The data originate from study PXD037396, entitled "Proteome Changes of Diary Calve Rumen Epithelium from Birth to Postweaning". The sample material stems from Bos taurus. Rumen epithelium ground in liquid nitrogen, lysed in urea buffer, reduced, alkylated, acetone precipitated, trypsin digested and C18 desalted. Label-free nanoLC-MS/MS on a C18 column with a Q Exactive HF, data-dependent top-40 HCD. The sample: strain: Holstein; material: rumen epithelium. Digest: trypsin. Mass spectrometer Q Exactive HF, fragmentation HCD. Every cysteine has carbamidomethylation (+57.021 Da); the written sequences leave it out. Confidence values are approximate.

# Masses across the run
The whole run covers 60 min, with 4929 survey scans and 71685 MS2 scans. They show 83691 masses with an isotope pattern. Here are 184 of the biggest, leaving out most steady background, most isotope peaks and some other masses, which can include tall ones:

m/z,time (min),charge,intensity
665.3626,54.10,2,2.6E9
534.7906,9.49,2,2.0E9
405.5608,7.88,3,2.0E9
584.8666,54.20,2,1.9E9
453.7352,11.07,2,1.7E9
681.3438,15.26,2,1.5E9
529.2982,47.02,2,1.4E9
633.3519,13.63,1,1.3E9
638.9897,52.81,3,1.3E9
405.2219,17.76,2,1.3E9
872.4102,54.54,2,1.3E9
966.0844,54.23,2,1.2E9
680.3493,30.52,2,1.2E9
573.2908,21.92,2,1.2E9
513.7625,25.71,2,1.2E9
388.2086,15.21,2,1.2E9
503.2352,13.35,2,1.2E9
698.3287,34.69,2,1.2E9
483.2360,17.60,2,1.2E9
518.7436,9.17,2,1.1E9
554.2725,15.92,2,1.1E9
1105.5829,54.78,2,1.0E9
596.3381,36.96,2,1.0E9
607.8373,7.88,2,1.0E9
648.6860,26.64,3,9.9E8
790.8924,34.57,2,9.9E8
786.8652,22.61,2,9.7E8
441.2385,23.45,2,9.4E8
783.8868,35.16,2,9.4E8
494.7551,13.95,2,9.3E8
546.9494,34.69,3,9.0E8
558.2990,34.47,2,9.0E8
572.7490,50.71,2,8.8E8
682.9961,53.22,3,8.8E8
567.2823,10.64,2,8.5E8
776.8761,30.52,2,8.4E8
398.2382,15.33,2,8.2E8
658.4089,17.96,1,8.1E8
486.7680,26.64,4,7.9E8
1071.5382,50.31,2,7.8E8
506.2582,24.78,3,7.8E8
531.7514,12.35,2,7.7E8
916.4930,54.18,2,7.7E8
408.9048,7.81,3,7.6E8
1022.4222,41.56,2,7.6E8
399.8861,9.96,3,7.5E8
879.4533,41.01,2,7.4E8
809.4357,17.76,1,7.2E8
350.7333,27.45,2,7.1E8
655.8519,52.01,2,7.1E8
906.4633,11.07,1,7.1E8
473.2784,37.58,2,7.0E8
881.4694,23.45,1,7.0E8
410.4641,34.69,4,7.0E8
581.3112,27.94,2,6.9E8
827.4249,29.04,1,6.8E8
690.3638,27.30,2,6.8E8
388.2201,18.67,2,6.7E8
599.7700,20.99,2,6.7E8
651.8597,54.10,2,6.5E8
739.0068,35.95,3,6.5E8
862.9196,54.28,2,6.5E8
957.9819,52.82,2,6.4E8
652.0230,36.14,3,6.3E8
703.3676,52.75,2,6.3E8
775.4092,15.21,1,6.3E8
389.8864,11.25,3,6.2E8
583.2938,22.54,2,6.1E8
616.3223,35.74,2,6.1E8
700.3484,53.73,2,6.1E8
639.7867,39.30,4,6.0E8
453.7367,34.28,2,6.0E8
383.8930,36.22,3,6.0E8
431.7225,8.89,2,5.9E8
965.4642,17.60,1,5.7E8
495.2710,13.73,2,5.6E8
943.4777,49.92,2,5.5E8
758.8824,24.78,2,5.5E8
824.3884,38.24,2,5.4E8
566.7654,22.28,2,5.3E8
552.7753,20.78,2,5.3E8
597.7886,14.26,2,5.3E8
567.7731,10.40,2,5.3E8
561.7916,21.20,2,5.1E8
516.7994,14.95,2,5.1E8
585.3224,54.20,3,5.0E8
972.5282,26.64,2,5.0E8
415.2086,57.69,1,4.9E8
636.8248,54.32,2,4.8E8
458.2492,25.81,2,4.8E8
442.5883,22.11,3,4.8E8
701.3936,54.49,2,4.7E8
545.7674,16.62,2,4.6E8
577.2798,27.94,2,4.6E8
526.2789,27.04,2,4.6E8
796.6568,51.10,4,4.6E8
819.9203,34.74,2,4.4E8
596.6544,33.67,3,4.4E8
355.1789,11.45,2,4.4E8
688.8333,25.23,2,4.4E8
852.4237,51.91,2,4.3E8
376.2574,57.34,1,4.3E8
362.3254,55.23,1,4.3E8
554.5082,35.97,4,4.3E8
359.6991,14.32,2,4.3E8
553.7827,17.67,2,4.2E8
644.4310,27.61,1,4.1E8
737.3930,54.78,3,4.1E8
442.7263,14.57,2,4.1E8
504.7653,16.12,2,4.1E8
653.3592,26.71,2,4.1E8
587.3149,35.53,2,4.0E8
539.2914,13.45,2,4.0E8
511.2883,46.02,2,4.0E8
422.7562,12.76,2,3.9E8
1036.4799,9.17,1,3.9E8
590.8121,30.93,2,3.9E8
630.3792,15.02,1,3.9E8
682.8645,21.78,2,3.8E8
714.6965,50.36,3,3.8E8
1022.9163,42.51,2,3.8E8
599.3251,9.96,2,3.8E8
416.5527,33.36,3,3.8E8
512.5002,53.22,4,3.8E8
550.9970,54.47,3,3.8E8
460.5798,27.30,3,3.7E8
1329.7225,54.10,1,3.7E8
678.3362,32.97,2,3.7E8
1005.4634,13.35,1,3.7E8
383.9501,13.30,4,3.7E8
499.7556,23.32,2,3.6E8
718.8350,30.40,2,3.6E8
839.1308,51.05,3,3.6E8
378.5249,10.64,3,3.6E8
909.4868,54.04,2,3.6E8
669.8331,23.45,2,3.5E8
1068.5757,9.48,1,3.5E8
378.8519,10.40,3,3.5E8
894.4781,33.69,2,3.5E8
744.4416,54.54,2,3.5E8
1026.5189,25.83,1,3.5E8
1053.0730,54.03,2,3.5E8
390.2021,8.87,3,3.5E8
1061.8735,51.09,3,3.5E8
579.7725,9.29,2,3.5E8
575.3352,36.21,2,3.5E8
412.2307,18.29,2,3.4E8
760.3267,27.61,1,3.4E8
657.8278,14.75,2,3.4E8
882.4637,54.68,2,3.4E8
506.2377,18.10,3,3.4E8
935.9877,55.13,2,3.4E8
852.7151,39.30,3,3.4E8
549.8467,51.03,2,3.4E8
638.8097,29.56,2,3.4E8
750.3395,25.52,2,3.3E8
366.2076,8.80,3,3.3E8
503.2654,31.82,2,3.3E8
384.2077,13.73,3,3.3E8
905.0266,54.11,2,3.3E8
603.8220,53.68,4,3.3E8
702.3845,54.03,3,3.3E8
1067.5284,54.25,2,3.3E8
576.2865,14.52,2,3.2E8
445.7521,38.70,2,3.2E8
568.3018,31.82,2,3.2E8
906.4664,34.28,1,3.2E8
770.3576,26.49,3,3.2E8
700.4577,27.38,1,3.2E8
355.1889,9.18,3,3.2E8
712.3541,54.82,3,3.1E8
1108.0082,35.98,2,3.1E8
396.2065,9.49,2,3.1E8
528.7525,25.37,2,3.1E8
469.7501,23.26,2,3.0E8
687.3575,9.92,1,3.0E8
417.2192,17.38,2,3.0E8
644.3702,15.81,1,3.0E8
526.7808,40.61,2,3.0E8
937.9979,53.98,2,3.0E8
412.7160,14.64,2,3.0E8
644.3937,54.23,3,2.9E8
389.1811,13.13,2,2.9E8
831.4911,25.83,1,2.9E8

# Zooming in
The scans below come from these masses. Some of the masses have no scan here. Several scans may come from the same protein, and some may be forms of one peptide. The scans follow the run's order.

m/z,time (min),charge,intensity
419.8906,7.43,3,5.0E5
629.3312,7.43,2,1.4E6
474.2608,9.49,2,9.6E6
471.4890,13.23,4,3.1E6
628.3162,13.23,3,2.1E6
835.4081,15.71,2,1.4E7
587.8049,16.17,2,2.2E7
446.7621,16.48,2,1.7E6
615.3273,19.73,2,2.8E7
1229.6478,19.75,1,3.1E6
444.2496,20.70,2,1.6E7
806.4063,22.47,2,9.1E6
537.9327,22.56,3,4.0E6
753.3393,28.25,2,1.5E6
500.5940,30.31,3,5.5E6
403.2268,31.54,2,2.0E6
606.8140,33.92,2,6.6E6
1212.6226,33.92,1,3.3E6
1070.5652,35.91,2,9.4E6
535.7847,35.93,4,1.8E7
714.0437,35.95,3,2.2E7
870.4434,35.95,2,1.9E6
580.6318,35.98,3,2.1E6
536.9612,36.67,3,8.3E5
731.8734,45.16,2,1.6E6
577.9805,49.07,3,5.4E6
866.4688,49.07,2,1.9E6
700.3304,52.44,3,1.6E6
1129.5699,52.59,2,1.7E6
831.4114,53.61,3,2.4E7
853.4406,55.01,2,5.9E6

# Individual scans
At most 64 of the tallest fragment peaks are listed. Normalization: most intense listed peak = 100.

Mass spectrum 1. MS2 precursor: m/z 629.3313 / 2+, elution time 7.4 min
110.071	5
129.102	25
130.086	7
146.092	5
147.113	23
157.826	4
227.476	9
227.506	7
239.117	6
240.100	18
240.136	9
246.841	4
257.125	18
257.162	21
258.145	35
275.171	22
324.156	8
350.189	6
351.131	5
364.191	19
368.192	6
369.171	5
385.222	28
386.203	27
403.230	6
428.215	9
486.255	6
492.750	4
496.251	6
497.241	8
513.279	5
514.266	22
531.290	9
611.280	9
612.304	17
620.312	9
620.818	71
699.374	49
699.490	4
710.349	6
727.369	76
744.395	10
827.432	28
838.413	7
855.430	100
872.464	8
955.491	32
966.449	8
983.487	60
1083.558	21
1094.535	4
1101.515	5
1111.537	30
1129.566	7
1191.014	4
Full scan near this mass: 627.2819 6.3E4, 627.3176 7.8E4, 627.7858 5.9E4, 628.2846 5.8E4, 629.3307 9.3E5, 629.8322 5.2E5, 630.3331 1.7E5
Proposed sequence: RVEENVQQQK
Confidence in the match: 99%
Competing matches: none
Assigned peaks: y1 = 147.113, y2 = 275.171, y3 = 403.230, y4 = 531.290, y6 = 744.395, b3 = 385.222, b4 = 514.266, b6 = 727.369, b6 2+ = 364.191, b7 = 855.430, b7 2+ = 428.215, b8 = 983.487, b9 = 1111.537, y1-H2O = 129.102, y1-NH3 = 130.086, y2-H2O = 257.162, y2-NH3 = 258.145, y3-NH3 = 386.203, y4-H2O = 513.279, y8-H2O 2+ = 492.750, y9-H2O = 1083.558, b3-NH3 = 368.192, b4-H2O = 496.251, b4-NH3 = 497.241, b5-NH3 = 611.280, b6-NH3 = 710.349, b7-NH3 = 838.413, b8-NH3 = 966.449, b9-NH3 = 1094.535, a6 = 699.374, a7 = 827.432, a8 = 955.491, p-NH3 2+ = 620.818, internal QQ = 257.125

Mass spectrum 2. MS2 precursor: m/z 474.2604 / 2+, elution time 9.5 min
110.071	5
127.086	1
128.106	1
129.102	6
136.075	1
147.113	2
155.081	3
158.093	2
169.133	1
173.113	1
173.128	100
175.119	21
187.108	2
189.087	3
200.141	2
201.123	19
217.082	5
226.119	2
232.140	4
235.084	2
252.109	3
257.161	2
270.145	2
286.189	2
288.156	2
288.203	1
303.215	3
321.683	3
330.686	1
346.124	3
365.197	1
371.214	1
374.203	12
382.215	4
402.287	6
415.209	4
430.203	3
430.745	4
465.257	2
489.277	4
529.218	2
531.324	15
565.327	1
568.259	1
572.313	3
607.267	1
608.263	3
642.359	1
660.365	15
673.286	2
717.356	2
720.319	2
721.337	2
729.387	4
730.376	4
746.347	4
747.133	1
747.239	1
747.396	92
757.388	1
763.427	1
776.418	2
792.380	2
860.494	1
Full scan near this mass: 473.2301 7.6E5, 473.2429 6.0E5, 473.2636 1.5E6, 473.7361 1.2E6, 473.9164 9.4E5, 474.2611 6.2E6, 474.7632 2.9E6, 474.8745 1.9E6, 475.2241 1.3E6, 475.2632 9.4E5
Proposed sequence: SLSEEVKR
Confidence in the match: 99%
Competing matches: none
Assigned peaks: y1 = 175.119, y2 = 303.215, y3 = 402.287, y4 = 531.324, y5 = 660.365, y5 2+ = 330.686, y6 = 747.396, y6 2+ = 374.203, y7 2+ = 430.745, b2 = 201.123, b3 = 288.156, y1-NH3 = 158.093, y2-NH3 = 286.189, y4-H2O 2+ = 257.161, y5-H2O = 642.359, y5-H2O 2+ = 321.683, y6-H2O = 729.387, y6-NH3 = 730.376, y6-H2O 2+ = 365.197, b3-H2O = 270.145, a2 = 173.128, p-H2O 2+ = 465.257, internal SE-CO = 189.087, internal SE = 217.082, internal SEE = 346.124

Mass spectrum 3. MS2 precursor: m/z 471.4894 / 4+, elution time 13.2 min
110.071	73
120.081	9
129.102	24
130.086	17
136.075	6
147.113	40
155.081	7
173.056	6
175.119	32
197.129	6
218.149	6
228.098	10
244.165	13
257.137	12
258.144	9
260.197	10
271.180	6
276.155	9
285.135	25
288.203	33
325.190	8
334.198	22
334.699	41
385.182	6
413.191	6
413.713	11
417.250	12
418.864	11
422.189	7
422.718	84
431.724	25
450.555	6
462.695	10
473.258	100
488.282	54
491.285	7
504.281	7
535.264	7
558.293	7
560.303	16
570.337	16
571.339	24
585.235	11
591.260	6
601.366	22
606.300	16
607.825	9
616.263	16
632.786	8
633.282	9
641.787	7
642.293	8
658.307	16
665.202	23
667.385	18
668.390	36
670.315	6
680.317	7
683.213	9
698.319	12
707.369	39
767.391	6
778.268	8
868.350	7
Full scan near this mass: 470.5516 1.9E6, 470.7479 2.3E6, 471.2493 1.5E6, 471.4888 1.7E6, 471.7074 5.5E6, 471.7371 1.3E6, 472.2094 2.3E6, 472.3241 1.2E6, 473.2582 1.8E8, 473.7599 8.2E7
Proposed sequence: GRSEADHDKNATIAELR
Confidence in the match: 99%
Competing matches: none
Assigned peaks: y1 = 175.119, y2 = 288.203, y3 = 417.250, y4 = 488.282, y5 = 601.366, b6 = 616.263, b8 = 868.350, b11 2+ = 591.260, b12 2+ = 641.787, y2-NH3 = 271.180, b12-H2O 2+ = 632.786, b12-NH3 2+ = 633.282, Imm-H = 110.071, b12 2+ M+1 = 642.293

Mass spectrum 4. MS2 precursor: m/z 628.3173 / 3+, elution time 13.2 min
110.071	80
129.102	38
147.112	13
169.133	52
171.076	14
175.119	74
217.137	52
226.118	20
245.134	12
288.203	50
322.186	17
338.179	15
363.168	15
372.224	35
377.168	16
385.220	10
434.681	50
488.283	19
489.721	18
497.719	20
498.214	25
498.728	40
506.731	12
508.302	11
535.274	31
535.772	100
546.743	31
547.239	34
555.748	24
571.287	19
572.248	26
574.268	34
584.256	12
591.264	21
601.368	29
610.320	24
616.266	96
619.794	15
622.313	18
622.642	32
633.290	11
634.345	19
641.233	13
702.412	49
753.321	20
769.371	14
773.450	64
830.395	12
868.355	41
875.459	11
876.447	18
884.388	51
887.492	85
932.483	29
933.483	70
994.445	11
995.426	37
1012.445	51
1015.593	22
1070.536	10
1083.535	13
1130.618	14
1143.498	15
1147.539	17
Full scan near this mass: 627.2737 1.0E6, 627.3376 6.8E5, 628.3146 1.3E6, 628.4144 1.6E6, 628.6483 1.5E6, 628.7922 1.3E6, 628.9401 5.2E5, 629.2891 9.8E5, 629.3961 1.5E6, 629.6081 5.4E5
Same neutral mass as scan 3, at another charge and at about the same time. Recurring here: that scan's b6, b8, b11 2+, y1, y2, y4 and y5.
Proposed sequence: GRSEADHDKNATIAELR
Confidence in the match: 99%
Competing matches: none
Assigned peaks: y1 = 175.119, y2 = 288.203, y4 = 488.283, y5 = 601.368, y6 = 702.412, y7 = 773.450, y8 = 887.492, y9 = 1015.593, y9 2+ = 508.302, y10 = 1130.618, y11 2+ = 634.345, b6 = 616.266, b7 = 753.321, b7 2+ = 377.168, b8 = 868.355, b8 2+ = 434.681, b9 2+ = 498.728, b10 2+ = 555.748, b11 2+ = 591.264, b9-H2O 2+ = 489.721, b10-H2O 2+ = 546.743, b10-NH3 2+ = 547.239, p-H2O 3+ = 622.313, p-NH3 3+ = 622.642, Imm-H = 110.071

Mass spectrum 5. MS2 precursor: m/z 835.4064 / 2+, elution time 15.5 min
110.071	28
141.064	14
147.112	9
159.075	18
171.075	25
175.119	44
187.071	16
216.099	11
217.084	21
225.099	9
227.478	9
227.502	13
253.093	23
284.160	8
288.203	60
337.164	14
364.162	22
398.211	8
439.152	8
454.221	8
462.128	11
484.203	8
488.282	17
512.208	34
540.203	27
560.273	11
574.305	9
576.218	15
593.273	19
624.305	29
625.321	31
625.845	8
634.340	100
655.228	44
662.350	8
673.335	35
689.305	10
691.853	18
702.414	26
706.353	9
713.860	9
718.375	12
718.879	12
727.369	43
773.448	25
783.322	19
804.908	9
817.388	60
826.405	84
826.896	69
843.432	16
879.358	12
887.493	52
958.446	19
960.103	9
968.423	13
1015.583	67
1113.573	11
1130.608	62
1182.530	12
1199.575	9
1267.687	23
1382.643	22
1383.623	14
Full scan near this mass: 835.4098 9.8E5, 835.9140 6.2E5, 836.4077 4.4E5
Compared with scan 3, this peptide measures about 213.13 Da lighter. The peaks in common include scan 3's y1, y2 and y4. Moved by the same mass: scan 3's b8 to 655.228 (b6 here).
Proposed sequence: SEADHDKNATIAELR
Confidence in the match: 99%
Competing matches: none
Assigned peaks: y1 = 175.119, y2 = 288.203, y4 = 488.282, y6 = 702.414, y7 = 773.448, y8 = 887.493, y9 = 1015.583, y10 = 1130.608, y11 = 1267.687, y11 2+ = 634.340, y12 2+ = 691.853, y13 2+ = 727.369, b2 = 217.084, b5 = 540.203, b6 = 655.228, b7 = 783.322, b9 = 968.423, b11 = 1182.530, b13 = 1382.643, y10-NH3 = 1113.573, y13-H2O 2+ = 718.375, b8-H2O = 879.358, a5 = 512.208, p-H2O 2+ = 826.405, p-NH3 2+ = 826.896, internal AD-CO = 159.075, internal AD = 187.071, internal DH-CO = 225.099, internal DH = 253.093, Imm-H = 110.071, y13-H2O 2+ M+1 = 718.879

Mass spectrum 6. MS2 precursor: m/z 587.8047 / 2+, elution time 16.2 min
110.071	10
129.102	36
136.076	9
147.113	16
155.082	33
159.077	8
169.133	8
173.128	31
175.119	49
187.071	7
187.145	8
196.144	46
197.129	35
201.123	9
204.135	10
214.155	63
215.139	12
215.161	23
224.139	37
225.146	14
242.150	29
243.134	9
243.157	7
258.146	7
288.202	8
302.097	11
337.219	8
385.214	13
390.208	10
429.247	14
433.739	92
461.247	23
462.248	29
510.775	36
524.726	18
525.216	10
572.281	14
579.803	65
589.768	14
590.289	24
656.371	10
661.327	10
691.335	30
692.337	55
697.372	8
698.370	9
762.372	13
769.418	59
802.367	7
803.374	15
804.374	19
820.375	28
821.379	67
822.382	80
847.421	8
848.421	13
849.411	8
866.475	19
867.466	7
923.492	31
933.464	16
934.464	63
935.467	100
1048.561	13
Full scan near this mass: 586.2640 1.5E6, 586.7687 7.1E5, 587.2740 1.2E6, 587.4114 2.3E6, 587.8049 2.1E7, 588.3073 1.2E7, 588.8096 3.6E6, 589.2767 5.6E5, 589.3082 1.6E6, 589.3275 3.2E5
Proposed sequence: QLIETEASQR
Confidence in the match: 99%
Competing matches: none
Assigned peaks: y1 = 175.119, y3 = 390.208, y4 = 461.247, y5 = 590.289, y6 = 691.335, y7 = 820.375, y8 = 933.464, b2 = 242.150, y5-H2O = 572.281, y7-H2O = 802.367, b2-H2O = 224.139, b3-H2O = 337.219, a2 = 214.155

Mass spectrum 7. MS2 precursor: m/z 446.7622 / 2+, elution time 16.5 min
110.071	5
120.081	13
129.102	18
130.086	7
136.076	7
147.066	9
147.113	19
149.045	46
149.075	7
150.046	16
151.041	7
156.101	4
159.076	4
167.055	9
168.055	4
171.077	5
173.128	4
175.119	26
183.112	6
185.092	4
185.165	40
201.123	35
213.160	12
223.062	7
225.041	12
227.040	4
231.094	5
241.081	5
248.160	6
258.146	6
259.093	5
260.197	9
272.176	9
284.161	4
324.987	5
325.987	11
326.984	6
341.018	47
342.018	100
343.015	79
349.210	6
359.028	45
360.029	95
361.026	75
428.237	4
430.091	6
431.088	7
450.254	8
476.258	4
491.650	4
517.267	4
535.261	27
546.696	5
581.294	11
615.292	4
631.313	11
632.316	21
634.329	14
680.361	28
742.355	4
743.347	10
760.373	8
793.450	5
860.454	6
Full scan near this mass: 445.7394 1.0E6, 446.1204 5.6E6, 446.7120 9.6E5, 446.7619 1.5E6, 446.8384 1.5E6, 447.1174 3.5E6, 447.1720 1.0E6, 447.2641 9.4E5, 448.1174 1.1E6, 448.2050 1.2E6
Proposed sequence: VIVMTTTK
Confidence in the match: 90%
Competing matches: none
Assigned peaks: y1 = 147.113, y2 = 248.160, y3 = 349.210, y4 = 450.254, y5 = 581.294, y6 = 680.361, y7 = 793.450, b2 = 213.160, y1-H2O = 129.102, y1-NH3 = 130.086, a2 = 185.165

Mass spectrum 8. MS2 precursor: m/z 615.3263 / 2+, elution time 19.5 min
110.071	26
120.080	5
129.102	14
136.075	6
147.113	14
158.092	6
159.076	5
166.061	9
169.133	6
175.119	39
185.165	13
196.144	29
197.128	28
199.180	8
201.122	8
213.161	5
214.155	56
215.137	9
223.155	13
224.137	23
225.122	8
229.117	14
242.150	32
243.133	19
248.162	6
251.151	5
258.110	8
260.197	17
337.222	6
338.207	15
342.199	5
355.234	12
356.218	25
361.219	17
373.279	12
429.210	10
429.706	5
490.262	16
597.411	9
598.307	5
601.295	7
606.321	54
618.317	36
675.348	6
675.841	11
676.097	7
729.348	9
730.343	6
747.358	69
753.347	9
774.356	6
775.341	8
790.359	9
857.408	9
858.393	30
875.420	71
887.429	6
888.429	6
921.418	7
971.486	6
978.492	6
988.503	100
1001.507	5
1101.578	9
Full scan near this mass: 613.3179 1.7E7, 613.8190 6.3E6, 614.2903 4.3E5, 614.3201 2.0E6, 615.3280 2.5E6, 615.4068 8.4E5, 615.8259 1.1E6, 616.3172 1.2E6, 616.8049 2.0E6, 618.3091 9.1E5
Proposed sequence: QLLQEQESVR
Confidence in the match: 99%
Competing matches: none
Assigned peaks: y1 = 175.119, y3 = 361.219, y4 = 490.262, y5 = 618.317, y6 = 747.358, y7 = 875.420, y8 = 988.503, y9 = 1101.578, b2 = 242.150, b3 = 355.234, y1-NH3 = 158.092, y5-NH3 = 601.295, y6-H2O = 729.348, y6-NH3 = 730.343, y7-H2O = 857.408, y7-NH3 = 858.393, y7-H2O 2+ = 429.210, y7-NH3 2+ = 429.706, y8-NH3 = 971.486, b2-H2O = 224.137, b2-NH3 = 225.122, b3-H2O = 337.222, b3-NH3 = 338.207, a2 = 214.155, p-H2O 2+ = 606.321, internal QE = 258.110

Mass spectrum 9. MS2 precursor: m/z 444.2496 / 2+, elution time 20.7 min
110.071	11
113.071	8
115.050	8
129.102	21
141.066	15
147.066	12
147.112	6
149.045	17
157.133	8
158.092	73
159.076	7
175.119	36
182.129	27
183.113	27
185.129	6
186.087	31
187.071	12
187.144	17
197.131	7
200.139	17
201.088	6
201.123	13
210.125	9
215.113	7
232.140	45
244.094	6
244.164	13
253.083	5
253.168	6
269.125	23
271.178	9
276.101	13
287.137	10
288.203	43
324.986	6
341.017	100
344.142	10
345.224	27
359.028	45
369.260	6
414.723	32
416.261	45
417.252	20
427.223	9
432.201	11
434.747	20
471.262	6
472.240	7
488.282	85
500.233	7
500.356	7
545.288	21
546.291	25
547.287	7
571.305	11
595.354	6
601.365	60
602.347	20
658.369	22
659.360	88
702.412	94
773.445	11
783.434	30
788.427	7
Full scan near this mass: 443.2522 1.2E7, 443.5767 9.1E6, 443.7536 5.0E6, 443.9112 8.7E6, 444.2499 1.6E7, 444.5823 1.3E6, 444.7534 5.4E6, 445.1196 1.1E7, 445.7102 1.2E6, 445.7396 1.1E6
Against scan 5, this peptide measures about 782.31 Da lighter. Shared peaks include that scan's y1, y2, y4, y6 and y7.
Proposed sequence: NATIAELR
Confidence in the match: 99%
Competing matches: none
Assigned peaks: y1 = 175.119, y2 = 288.203, y3 = 417.252, y4 = 488.282, y5 = 601.365, y6 = 702.412, y7 = 773.445, b2 = 186.087, b3 = 287.137, b5 = 471.262, y2-NH3 = 271.178, b3-H2O = 269.125, a2 = 158.092

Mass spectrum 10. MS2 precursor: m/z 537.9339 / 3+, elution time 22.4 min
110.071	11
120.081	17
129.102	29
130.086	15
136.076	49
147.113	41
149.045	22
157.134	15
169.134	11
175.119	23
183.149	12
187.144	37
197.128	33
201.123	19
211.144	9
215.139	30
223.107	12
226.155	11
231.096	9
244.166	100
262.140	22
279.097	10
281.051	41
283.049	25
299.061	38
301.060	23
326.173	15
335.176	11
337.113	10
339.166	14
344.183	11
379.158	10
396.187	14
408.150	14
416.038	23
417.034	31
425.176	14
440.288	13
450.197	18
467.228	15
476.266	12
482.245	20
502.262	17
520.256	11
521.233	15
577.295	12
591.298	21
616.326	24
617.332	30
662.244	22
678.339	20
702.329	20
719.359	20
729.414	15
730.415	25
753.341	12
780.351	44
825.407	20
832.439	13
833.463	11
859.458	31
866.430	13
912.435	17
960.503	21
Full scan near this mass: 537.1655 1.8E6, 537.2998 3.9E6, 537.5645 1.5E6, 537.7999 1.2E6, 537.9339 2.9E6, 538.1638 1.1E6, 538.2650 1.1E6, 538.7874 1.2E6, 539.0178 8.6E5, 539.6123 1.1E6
Proposed sequence: KTGSQYDIQDTIDK
Confidence in the match: 99%
Competing matches: none
Assigned peaks: y1 = 147.113, y2 = 262.140, y4 = 476.266, y5 = 591.298, y6 = 719.359, y7 = 832.439, b5 = 502.262, b7 = 780.351, y1-H2O = 129.102, y1-NH3 = 130.086, y6-NH3 = 702.329, internal SQY = 379.158, Imm-Y = 136.076

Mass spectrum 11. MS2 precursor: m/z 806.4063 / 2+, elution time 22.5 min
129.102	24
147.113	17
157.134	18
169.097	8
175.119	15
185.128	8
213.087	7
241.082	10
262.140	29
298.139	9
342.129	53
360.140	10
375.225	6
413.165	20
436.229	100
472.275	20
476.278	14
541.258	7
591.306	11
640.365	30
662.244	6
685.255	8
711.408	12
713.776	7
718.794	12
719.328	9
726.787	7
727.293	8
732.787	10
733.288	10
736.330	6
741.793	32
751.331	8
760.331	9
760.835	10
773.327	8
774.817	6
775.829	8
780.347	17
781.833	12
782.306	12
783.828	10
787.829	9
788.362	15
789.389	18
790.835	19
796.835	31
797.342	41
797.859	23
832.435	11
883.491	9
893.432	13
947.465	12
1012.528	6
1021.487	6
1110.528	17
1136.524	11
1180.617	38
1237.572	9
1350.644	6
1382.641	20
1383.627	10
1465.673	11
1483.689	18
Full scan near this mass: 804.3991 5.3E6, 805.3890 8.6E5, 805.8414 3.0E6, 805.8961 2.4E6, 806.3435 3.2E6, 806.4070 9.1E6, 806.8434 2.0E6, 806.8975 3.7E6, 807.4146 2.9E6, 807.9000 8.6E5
The same neutral mass as scan 10, at another charge and at about the same time. The peaks in common include that scan's b7, y1, y2, y4, y5 and y7.
Proposed sequence: KTGSQYDIQDTIDK
Confidence in the match: 90%
Competing matches: none
Assigned peaks: y1 = 147.113, y2 = 262.140, y3 = 375.225, y4 = 476.278, y5 = 591.306, y7 = 832.435, y8 = 947.465, y9 = 1110.528, y12 = 1382.641, y13 = 1483.689, b7 = 780.347, b8 = 893.432, b9 = 1021.487, b10 = 1136.524, b11 = 1237.572, b12 = 1350.644, b13 = 1465.673, y1-H2O = 129.102

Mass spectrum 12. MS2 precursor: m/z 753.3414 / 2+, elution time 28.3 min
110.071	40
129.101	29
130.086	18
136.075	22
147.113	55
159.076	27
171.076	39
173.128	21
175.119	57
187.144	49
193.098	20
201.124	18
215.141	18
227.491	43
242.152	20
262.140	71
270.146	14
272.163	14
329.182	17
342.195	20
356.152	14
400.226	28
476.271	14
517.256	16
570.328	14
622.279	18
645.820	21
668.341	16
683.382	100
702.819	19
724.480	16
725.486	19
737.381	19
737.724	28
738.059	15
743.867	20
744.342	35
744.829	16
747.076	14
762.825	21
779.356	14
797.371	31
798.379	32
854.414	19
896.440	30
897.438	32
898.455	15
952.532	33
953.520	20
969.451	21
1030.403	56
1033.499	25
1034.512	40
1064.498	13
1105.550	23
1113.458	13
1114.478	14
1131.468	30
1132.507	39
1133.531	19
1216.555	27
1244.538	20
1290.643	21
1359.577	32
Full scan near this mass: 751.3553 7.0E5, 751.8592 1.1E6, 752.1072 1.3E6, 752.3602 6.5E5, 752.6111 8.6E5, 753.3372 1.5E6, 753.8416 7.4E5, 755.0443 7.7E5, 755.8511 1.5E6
Compared with scan 10, this peptide measures about 106.11 Da lighter. The peaks in common include scan 10's y1, y2 and y4.
Proposed sequence: TGSQYDIQDTIDK + a sodium ion in place of a proton (+21.982 Da) (site open)
Confidence in the match: 90%
Competing matches: none
Assigned peaks: y1 = 147.113, y2 = 262.140, y4 = 476.271, y8 = 969.451, y9 = 1132.507, y12 2+ = 702.819, b2 = 159.076, b9 = 1030.403, b10 = 1131.468, b11 = 1244.538, b12 = 1359.577, y1-H2O = 129.101, y1-NH3 = 130.086, y10-NH3 2+ = 622.279, b4-H2O = 356.152, b10-H2O = 1113.458, p-H2O 2+ = 744.342, p-NH3 2+ = 744.829, Imm-Y = 136.075

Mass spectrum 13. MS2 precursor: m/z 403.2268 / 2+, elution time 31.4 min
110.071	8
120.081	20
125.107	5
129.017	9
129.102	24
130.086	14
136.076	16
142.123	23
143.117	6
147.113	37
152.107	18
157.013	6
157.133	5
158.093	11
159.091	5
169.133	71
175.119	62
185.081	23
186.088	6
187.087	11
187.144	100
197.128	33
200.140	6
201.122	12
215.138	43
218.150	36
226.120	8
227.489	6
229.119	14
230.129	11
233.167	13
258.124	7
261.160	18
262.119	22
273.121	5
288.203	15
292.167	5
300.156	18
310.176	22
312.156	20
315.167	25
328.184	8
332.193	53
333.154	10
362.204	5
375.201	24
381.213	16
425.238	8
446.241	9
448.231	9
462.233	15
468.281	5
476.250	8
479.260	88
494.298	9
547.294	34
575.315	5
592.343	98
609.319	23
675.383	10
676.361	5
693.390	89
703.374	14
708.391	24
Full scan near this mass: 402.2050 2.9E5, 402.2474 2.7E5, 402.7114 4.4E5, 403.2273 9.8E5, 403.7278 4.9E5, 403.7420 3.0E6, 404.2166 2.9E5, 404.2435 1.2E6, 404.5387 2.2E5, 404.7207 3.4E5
Proposed sequence: PVDIAYK
Confidence in the match: 99%
Competing matches: none
Assigned peaks: y1 = 147.113, y2 = 310.176, y3 = 381.213, y4 = 494.298, y5 = 609.319, y6 = 708.391, b2 = 197.128, b3 = 312.156, b4 = 425.238, y1-H2O = 129.102, y1-NH3 = 130.086, y2-H2O = 292.167, a2 = 169.133, internal DIA = 300.156, internal VDI = 328.184, Imm-Y = 136.076

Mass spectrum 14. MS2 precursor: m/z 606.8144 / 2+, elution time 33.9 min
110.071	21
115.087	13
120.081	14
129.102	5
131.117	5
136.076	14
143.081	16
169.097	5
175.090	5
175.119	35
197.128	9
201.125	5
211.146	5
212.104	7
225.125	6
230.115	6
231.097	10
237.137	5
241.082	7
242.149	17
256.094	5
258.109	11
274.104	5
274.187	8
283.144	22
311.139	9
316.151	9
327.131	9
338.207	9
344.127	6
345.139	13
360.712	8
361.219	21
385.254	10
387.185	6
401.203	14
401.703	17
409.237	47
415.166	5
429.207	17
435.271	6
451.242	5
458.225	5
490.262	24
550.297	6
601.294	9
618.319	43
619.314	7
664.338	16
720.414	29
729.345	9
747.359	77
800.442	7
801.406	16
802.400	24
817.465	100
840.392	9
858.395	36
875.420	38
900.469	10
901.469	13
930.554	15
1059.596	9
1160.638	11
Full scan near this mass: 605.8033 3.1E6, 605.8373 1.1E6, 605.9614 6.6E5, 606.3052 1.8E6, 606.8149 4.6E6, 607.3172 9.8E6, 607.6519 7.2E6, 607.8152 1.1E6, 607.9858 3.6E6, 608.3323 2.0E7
Against scan 8, the neutral mass is about 17.02 Da lighter. The peaks in common include that scan's y1, y3, y4, y5, y6 and y7. Moved by the same mass: that scan's b2 to 225.125, b3 to 338.207.
Proposed sequence: [Gln->pyro-Glu]-QLLQEQESVR
Confidence in the match: 99%
Competing matches: none
Assigned peaks: y1 = 175.119, y2 = 274.187, y3 = 361.219, y4 = 490.262, y5 = 618.319, y6 = 747.359, y7 = 875.420, b2 = 225.125, b3 = 338.207, y5-NH3 = 601.294, y6-H2O = 729.345, y7-NH3 = 858.395, y7-H2O 2+ = 429.207, a2 = 197.128, internal ESV = 316.151
Probable second peptide in the scan: AASDIAMTELPPTHPIR (3+), giving b2 = 143.081, b3 = 230.115, b4 = 345.139, y3 = 385.254, b5 = 458.225, y6 = 720.414, y7 = 817.465, y8 = 930.554, y9 = 1059.596, y10 = 1160.638

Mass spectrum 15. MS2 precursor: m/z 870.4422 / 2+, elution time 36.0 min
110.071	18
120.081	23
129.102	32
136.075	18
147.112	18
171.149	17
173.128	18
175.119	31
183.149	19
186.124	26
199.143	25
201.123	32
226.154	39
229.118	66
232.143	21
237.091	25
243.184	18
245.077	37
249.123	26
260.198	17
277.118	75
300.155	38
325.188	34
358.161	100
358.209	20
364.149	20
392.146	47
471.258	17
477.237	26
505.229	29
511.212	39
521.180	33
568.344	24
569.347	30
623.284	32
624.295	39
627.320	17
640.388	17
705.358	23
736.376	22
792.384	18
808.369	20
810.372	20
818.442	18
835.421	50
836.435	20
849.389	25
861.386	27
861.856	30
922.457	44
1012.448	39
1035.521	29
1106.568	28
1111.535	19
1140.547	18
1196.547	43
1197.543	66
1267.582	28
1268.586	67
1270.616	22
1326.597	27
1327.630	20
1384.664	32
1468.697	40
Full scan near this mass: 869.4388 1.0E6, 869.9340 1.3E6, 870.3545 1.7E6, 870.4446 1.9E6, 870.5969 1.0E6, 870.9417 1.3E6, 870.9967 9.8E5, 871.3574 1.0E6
Proposed sequence: LGGKDYALSPEDYALK
Confidence in the match: 90%
Competing matches: none
Assigned peaks: y1 = 147.112, y2 = 260.198, y7 = 835.421, y8 = 922.457, y9 = 1035.521, y10 = 1106.568, y12 = 1384.664, b5 = 471.258, b7 = 705.358, b8 = 818.442, y1-H2O = 129.102, Imm-Y = 136.075

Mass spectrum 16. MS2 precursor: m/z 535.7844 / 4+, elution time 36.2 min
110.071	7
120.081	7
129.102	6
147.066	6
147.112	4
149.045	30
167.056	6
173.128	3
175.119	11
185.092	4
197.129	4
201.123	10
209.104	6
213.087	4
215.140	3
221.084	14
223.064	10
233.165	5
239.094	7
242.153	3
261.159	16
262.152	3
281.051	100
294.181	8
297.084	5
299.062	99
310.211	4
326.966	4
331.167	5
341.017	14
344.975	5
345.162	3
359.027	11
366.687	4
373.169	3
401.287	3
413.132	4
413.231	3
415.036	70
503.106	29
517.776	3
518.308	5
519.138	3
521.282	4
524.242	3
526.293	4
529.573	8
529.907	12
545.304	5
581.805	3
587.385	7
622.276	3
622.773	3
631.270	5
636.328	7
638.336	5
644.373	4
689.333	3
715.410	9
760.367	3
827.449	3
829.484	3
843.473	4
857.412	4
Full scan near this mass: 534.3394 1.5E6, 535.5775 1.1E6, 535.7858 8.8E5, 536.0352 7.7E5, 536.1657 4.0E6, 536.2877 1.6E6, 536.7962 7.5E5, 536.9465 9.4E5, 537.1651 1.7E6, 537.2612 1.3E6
Proposed sequence: AHVGKPAPEFQATAVVDGAFK
Confidence in the match: 90%
Competing matches: none
Assigned peaks: y1 = 147.112, y2 = 294.181, y6 = 636.328, b2 = 209.104, b10 2+ = 517.776, b11 2+ = 581.805, y1-H2O = 129.102, Imm-H = 110.071, Imm-F = 120.081

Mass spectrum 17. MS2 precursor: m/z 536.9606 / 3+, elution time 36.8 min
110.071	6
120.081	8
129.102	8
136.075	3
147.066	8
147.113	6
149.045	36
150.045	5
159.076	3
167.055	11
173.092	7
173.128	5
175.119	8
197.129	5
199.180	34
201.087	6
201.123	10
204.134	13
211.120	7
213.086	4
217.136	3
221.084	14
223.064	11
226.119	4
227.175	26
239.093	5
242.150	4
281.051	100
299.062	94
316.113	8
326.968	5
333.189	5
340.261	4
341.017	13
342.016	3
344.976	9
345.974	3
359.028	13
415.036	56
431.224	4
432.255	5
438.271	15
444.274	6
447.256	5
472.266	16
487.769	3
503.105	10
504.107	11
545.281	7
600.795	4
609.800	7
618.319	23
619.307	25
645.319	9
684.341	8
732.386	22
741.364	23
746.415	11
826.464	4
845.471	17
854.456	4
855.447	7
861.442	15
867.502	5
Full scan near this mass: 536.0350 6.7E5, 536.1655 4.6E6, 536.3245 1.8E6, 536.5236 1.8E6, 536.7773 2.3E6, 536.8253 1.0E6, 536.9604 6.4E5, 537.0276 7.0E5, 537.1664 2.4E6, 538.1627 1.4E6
Proposed sequence: unassigned

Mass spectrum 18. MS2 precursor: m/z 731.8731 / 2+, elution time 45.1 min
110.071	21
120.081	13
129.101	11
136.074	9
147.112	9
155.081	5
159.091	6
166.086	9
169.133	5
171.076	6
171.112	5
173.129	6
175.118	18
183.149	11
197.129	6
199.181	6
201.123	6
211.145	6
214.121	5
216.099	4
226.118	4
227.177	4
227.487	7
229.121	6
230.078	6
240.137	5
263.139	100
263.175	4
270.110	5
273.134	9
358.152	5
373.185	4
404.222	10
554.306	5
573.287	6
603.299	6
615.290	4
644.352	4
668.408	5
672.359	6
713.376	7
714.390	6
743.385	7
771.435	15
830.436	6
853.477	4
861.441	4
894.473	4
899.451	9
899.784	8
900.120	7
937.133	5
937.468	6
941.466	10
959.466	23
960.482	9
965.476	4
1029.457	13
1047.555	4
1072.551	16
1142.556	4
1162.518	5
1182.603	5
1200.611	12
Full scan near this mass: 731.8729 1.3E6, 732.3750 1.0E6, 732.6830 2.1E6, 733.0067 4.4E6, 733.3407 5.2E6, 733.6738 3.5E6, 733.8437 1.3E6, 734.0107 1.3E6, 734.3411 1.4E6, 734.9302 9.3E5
Proposed sequence: KSVEEVASEIQPF
Confidence in the match: 99%
Competing matches: none
Assigned peaks: y1 = 166.086, y2 = 263.139, b5 = 573.287, b6 = 672.359, b7 = 743.385, b9 = 959.466, b10 = 1072.551, b11 = 1200.611, y3-H2O = 373.185, b9-H2O = 941.466, b11-H2O = 1182.603, Imm-F = 120.081

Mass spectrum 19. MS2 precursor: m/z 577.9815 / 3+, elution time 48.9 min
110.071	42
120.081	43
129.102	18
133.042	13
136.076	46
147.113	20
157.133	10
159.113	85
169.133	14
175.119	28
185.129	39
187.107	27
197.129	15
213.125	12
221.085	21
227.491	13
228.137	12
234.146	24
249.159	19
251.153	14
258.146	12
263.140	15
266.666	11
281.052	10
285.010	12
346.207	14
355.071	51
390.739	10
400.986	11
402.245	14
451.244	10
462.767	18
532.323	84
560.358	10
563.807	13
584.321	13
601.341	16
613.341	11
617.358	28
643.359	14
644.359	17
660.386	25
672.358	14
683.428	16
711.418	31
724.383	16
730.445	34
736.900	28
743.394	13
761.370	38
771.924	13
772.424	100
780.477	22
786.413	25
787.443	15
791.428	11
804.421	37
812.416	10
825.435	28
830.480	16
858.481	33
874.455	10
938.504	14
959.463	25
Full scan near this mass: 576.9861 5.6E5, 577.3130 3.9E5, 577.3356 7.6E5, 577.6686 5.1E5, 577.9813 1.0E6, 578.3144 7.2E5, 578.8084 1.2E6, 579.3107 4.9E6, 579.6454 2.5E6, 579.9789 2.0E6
Relative to scan 18, the neutral mass is about 269.19 Da heavier. Shared peaks include scan 18's b6, b7 and b9. Shifted by that mass: that scan's y2 to 532.323 (y4 here).
Proposed sequence: KSVEEVASEIQPFLR
Confidence in the match: 90%
Competing matches: none
Assigned peaks: y1 = 175.119, y4 = 532.323, y4 2+ = 266.666, y5 = 660.386, b6 = 672.358, b7 = 743.394, b9 = 959.463, y5-NH3 = 643.359, b8-H2O = 812.416, a6 = 644.359, Imm-F = 120.081

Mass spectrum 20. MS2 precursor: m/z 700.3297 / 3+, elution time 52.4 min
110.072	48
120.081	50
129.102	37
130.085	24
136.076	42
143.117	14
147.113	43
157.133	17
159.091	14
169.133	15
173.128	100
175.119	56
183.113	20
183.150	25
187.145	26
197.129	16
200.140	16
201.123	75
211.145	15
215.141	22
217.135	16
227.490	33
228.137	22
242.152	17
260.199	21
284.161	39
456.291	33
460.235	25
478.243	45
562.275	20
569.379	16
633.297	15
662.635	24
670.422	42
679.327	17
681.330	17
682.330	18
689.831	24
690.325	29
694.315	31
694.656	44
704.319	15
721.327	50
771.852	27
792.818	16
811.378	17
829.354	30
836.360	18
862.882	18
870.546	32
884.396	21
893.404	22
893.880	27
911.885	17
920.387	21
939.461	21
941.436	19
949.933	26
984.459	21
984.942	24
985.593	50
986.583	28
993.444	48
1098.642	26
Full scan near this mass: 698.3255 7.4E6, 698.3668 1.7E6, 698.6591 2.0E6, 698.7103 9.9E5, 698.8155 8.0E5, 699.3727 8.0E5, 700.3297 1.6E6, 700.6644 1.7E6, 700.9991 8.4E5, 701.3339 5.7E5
Proposed sequence: LSLQDAVSQGLIDQDMATR plus a calcium ion in place of two protons (+37.947 Da), site not determined
Confidence in the match: 40%
Competing matches: none of these (prob. 60%)
Assigned peaks: y1 = 175.119, y4 = 478.243, y6 = 721.327, y7 = 836.360, y15 2+ = 829.354, y16 2+ = 893.404, y17 2+ = 949.933, y18 2+ = 993.444, y18 3+ = 662.635, b2 = 201.123, y4-H2O = 460.235, y16-H2O 2+ = 884.396, y17-NH3 2+ = 941.436, y18-H2O 2+ = 984.459, y18-NH3 2+ = 984.942, b2-H2O = 183.113, a2 = 173.128, p-H2O 3+ = 694.315, p-NH3 3+ = 694.656

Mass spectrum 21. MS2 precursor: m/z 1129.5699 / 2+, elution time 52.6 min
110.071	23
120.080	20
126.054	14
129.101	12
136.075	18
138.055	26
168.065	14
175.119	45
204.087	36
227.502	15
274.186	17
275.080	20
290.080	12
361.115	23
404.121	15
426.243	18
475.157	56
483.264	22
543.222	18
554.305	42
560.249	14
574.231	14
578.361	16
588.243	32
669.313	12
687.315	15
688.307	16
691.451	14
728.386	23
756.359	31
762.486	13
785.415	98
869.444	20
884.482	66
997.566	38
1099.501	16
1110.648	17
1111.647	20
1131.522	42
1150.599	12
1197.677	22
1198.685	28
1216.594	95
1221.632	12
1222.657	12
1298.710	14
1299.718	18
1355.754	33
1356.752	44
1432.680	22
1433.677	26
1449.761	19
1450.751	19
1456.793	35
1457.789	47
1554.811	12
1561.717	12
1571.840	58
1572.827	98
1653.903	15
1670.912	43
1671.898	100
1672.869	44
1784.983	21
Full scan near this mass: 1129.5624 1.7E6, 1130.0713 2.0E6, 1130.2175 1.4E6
Proposed sequence: GGCEAIVDTGTSLIVGPVEEVR
Confidence in the match: 99%
Competing matches: none
Assigned peaks: y1 = 175.119, y2 = 274.186, y6 = 728.386, y7 = 785.415, y8 = 884.482, y9 = 997.566, y10 = 1110.648, y11 = 1197.677, y12 = 1298.710, y13 = 1355.754, y14 = 1456.793, y15 = 1571.840, y16 = 1670.912, b3 = 275.080, b4 = 404.121, b5 = 475.157, b6 = 588.243, b7 = 687.315, y15-NH3 = 1554.811, b7-H2O = 669.313, a6 = 560.249, internal CEA = 361.115, y10 M+1 = 1111.647, y11 M+1 = 1198.685, y12 M+1 = 1299.718, y13 M+1 = 1356.752, y14 M+1 = 1457.789
Probable second peptide in the scan: ILHTLLASGEDALDFTQESEPSYISDAGPPGR (3+), giving y4 = 426.243, y5 = 483.264, y6 = 554.305, b5 = 578.361, b6 = 691.451, y8 = 756.359, b7 = 762.486, y9 = 869.444, y12 = 1216.594, b14 = 1449.761, y15 = 1561.717

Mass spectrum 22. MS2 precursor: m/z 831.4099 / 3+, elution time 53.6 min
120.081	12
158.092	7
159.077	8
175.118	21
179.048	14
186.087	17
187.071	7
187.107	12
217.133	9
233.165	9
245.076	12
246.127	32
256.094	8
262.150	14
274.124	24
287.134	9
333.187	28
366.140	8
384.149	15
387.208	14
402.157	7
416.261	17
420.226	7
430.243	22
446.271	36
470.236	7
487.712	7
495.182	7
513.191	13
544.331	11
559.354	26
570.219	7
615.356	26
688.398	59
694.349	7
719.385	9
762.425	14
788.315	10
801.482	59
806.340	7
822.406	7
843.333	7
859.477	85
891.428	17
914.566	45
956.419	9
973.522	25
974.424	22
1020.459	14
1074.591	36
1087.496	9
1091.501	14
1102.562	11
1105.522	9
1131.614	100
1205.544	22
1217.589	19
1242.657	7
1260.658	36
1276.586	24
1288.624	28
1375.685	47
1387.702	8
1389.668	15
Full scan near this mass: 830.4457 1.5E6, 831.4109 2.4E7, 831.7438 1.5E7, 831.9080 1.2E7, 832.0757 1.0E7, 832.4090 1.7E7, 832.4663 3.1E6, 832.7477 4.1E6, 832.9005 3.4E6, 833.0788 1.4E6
Proposed sequence: VSN[Deamidated]GAGTMSVSLVADENPFAQGALR
Confidence in the match: 85%
Competing matches: none of these (prob. 15%)
Assigned peaks: y1 = 175.118, y4 = 416.261, y6 = 615.356, y7 = 762.425, y8 = 859.477, y8 2+ = 430.243, y9 = 973.522, y10 = 1102.562, y11 = 1217.589, y12 = 1288.624, y13 = 1387.702, y13 2+ = 694.349, b2 = 187.107, b9 = 806.340, b12 = 1105.522, y1-NH3 = 158.092, b9-H2O = 788.315, b11-H2O = 974.424, internal GAG = 186.087, internal GAGT = 287.134, Imm-F = 120.081

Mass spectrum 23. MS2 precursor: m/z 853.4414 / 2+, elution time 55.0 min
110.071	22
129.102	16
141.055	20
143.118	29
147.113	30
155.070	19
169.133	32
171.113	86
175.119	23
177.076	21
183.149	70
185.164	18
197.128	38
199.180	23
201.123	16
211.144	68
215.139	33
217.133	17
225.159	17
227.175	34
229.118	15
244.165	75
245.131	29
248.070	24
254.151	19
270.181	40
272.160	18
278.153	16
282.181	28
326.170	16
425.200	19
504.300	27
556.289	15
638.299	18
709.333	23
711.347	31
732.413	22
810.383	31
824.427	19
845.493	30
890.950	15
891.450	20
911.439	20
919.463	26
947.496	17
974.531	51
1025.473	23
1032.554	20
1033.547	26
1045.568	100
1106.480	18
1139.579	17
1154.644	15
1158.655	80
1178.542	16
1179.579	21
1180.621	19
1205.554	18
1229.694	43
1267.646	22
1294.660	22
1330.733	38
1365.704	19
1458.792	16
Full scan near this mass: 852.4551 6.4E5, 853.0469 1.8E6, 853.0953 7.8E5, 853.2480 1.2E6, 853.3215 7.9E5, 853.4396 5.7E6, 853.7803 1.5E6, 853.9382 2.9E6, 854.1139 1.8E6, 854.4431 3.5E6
Proposed sequence: SCQTALAEILDVMVR
Confidence in the match: 90%
Competing matches: none
Assigned peaks: y1 = 175.119, y4 = 504.300, y6 = 732.413, y7 = 845.493, y8 = 974.531, y9 = 1045.568, y10 = 1158.655, y11 = 1229.694, y12 = 1330.733, y13 = 1458.792, b2 = 248.070

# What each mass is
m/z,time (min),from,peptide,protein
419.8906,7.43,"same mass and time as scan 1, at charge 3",RVEENVQQQK,DSP
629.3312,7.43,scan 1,RVEENVQQQK,DSP
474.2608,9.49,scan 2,SLSEEVKR,DSP
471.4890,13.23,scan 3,GRSEADHDKNATIAELR,DSP
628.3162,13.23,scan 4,GRSEADHDKNATIAELR,DSP
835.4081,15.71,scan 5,SEADHDKNATIAELR,DSP
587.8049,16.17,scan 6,QLIETEASQR,DSP
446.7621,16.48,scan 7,VIVMTTTK,IARS2
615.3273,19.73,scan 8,QLLQEQESVR,DSP
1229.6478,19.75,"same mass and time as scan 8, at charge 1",QLLQEQESVR,DSP
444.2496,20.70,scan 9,NATIAELR,DSP
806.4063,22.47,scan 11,KTGSQYDIQDTIDK,DSP
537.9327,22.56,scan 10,KTGSQYDIQDTIDK,DSP
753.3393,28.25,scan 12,TGSQYDIQDTIDK with a sodium ion in place of a proton (+21.982 Da); the site is not settled,DSP
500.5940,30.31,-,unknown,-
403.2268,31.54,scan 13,PVDIAYK,DSP
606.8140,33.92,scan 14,[Gln->pyro-Glu]-QLLQEQESVR,DSP
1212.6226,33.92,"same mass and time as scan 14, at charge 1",[Gln->pyro-Glu]-QLLQEQESVR,DSP
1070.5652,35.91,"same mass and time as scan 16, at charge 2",AHVGKPAPEFQATAVVDGAFK,PRDX2
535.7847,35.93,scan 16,AHVGKPAPEFQATAVVDGAFK,PRDX2
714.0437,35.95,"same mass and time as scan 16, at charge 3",AHVGKPAPEFQATAVVDGAFK,PRDX2
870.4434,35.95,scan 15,LGGKDYALSPEDYALK,CTSD
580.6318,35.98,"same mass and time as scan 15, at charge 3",LGGKDYALSPEDYALK,CTSD
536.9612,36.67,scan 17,unknown,-
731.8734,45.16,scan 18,KSVEEVASEIQPF,DSP
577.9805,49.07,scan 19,KSVEEVASEIQPFLR,DSP
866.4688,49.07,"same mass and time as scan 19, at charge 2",KSVEEVASEIQPFLR,DSP
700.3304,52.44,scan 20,"LSLQDAVSQGLIDQDMATR plus a calcium ion in place of two protons (+37.947 Da), site not determined (only a guess)","DSP, if the peptide is right"
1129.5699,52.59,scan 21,GGCEAIVDTGTSLIVGPVEEVR,CTSD
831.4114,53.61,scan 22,VSN[Deamidated]GAGTMSVSLVADENPFAQGALR,GSN
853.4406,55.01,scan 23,SCQTALAEILDVMVR,IARS2

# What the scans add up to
- Scans 1, 2, 3, 4, 5, 6, 8, 9, 10, 11, 12, 13, 14, 18 and 19: 12 peptides of Desmoplakin (DSP, E1BKT9). These scans cover residues 1414-1421, 1435-1444, 1498-1507, 1677-1686, 1747-1763, 2009-2023, 2397-2403 and 2533-2546 of its 2889 residues. Scan 20 may belong here too.
- Scans 7 and 23: 2 peptides of Isoleucine--tRNA ligase, mitochondrial (IARS2, G3MWG4). These scans cover residues 818-832 and 977-984 of its 1012 residues.
- Scans 15 and 21: 2 peptides of Cathepsin D (CTSD, P80209). These scans cover residues 266-287 and 320-335 of its 390 residues.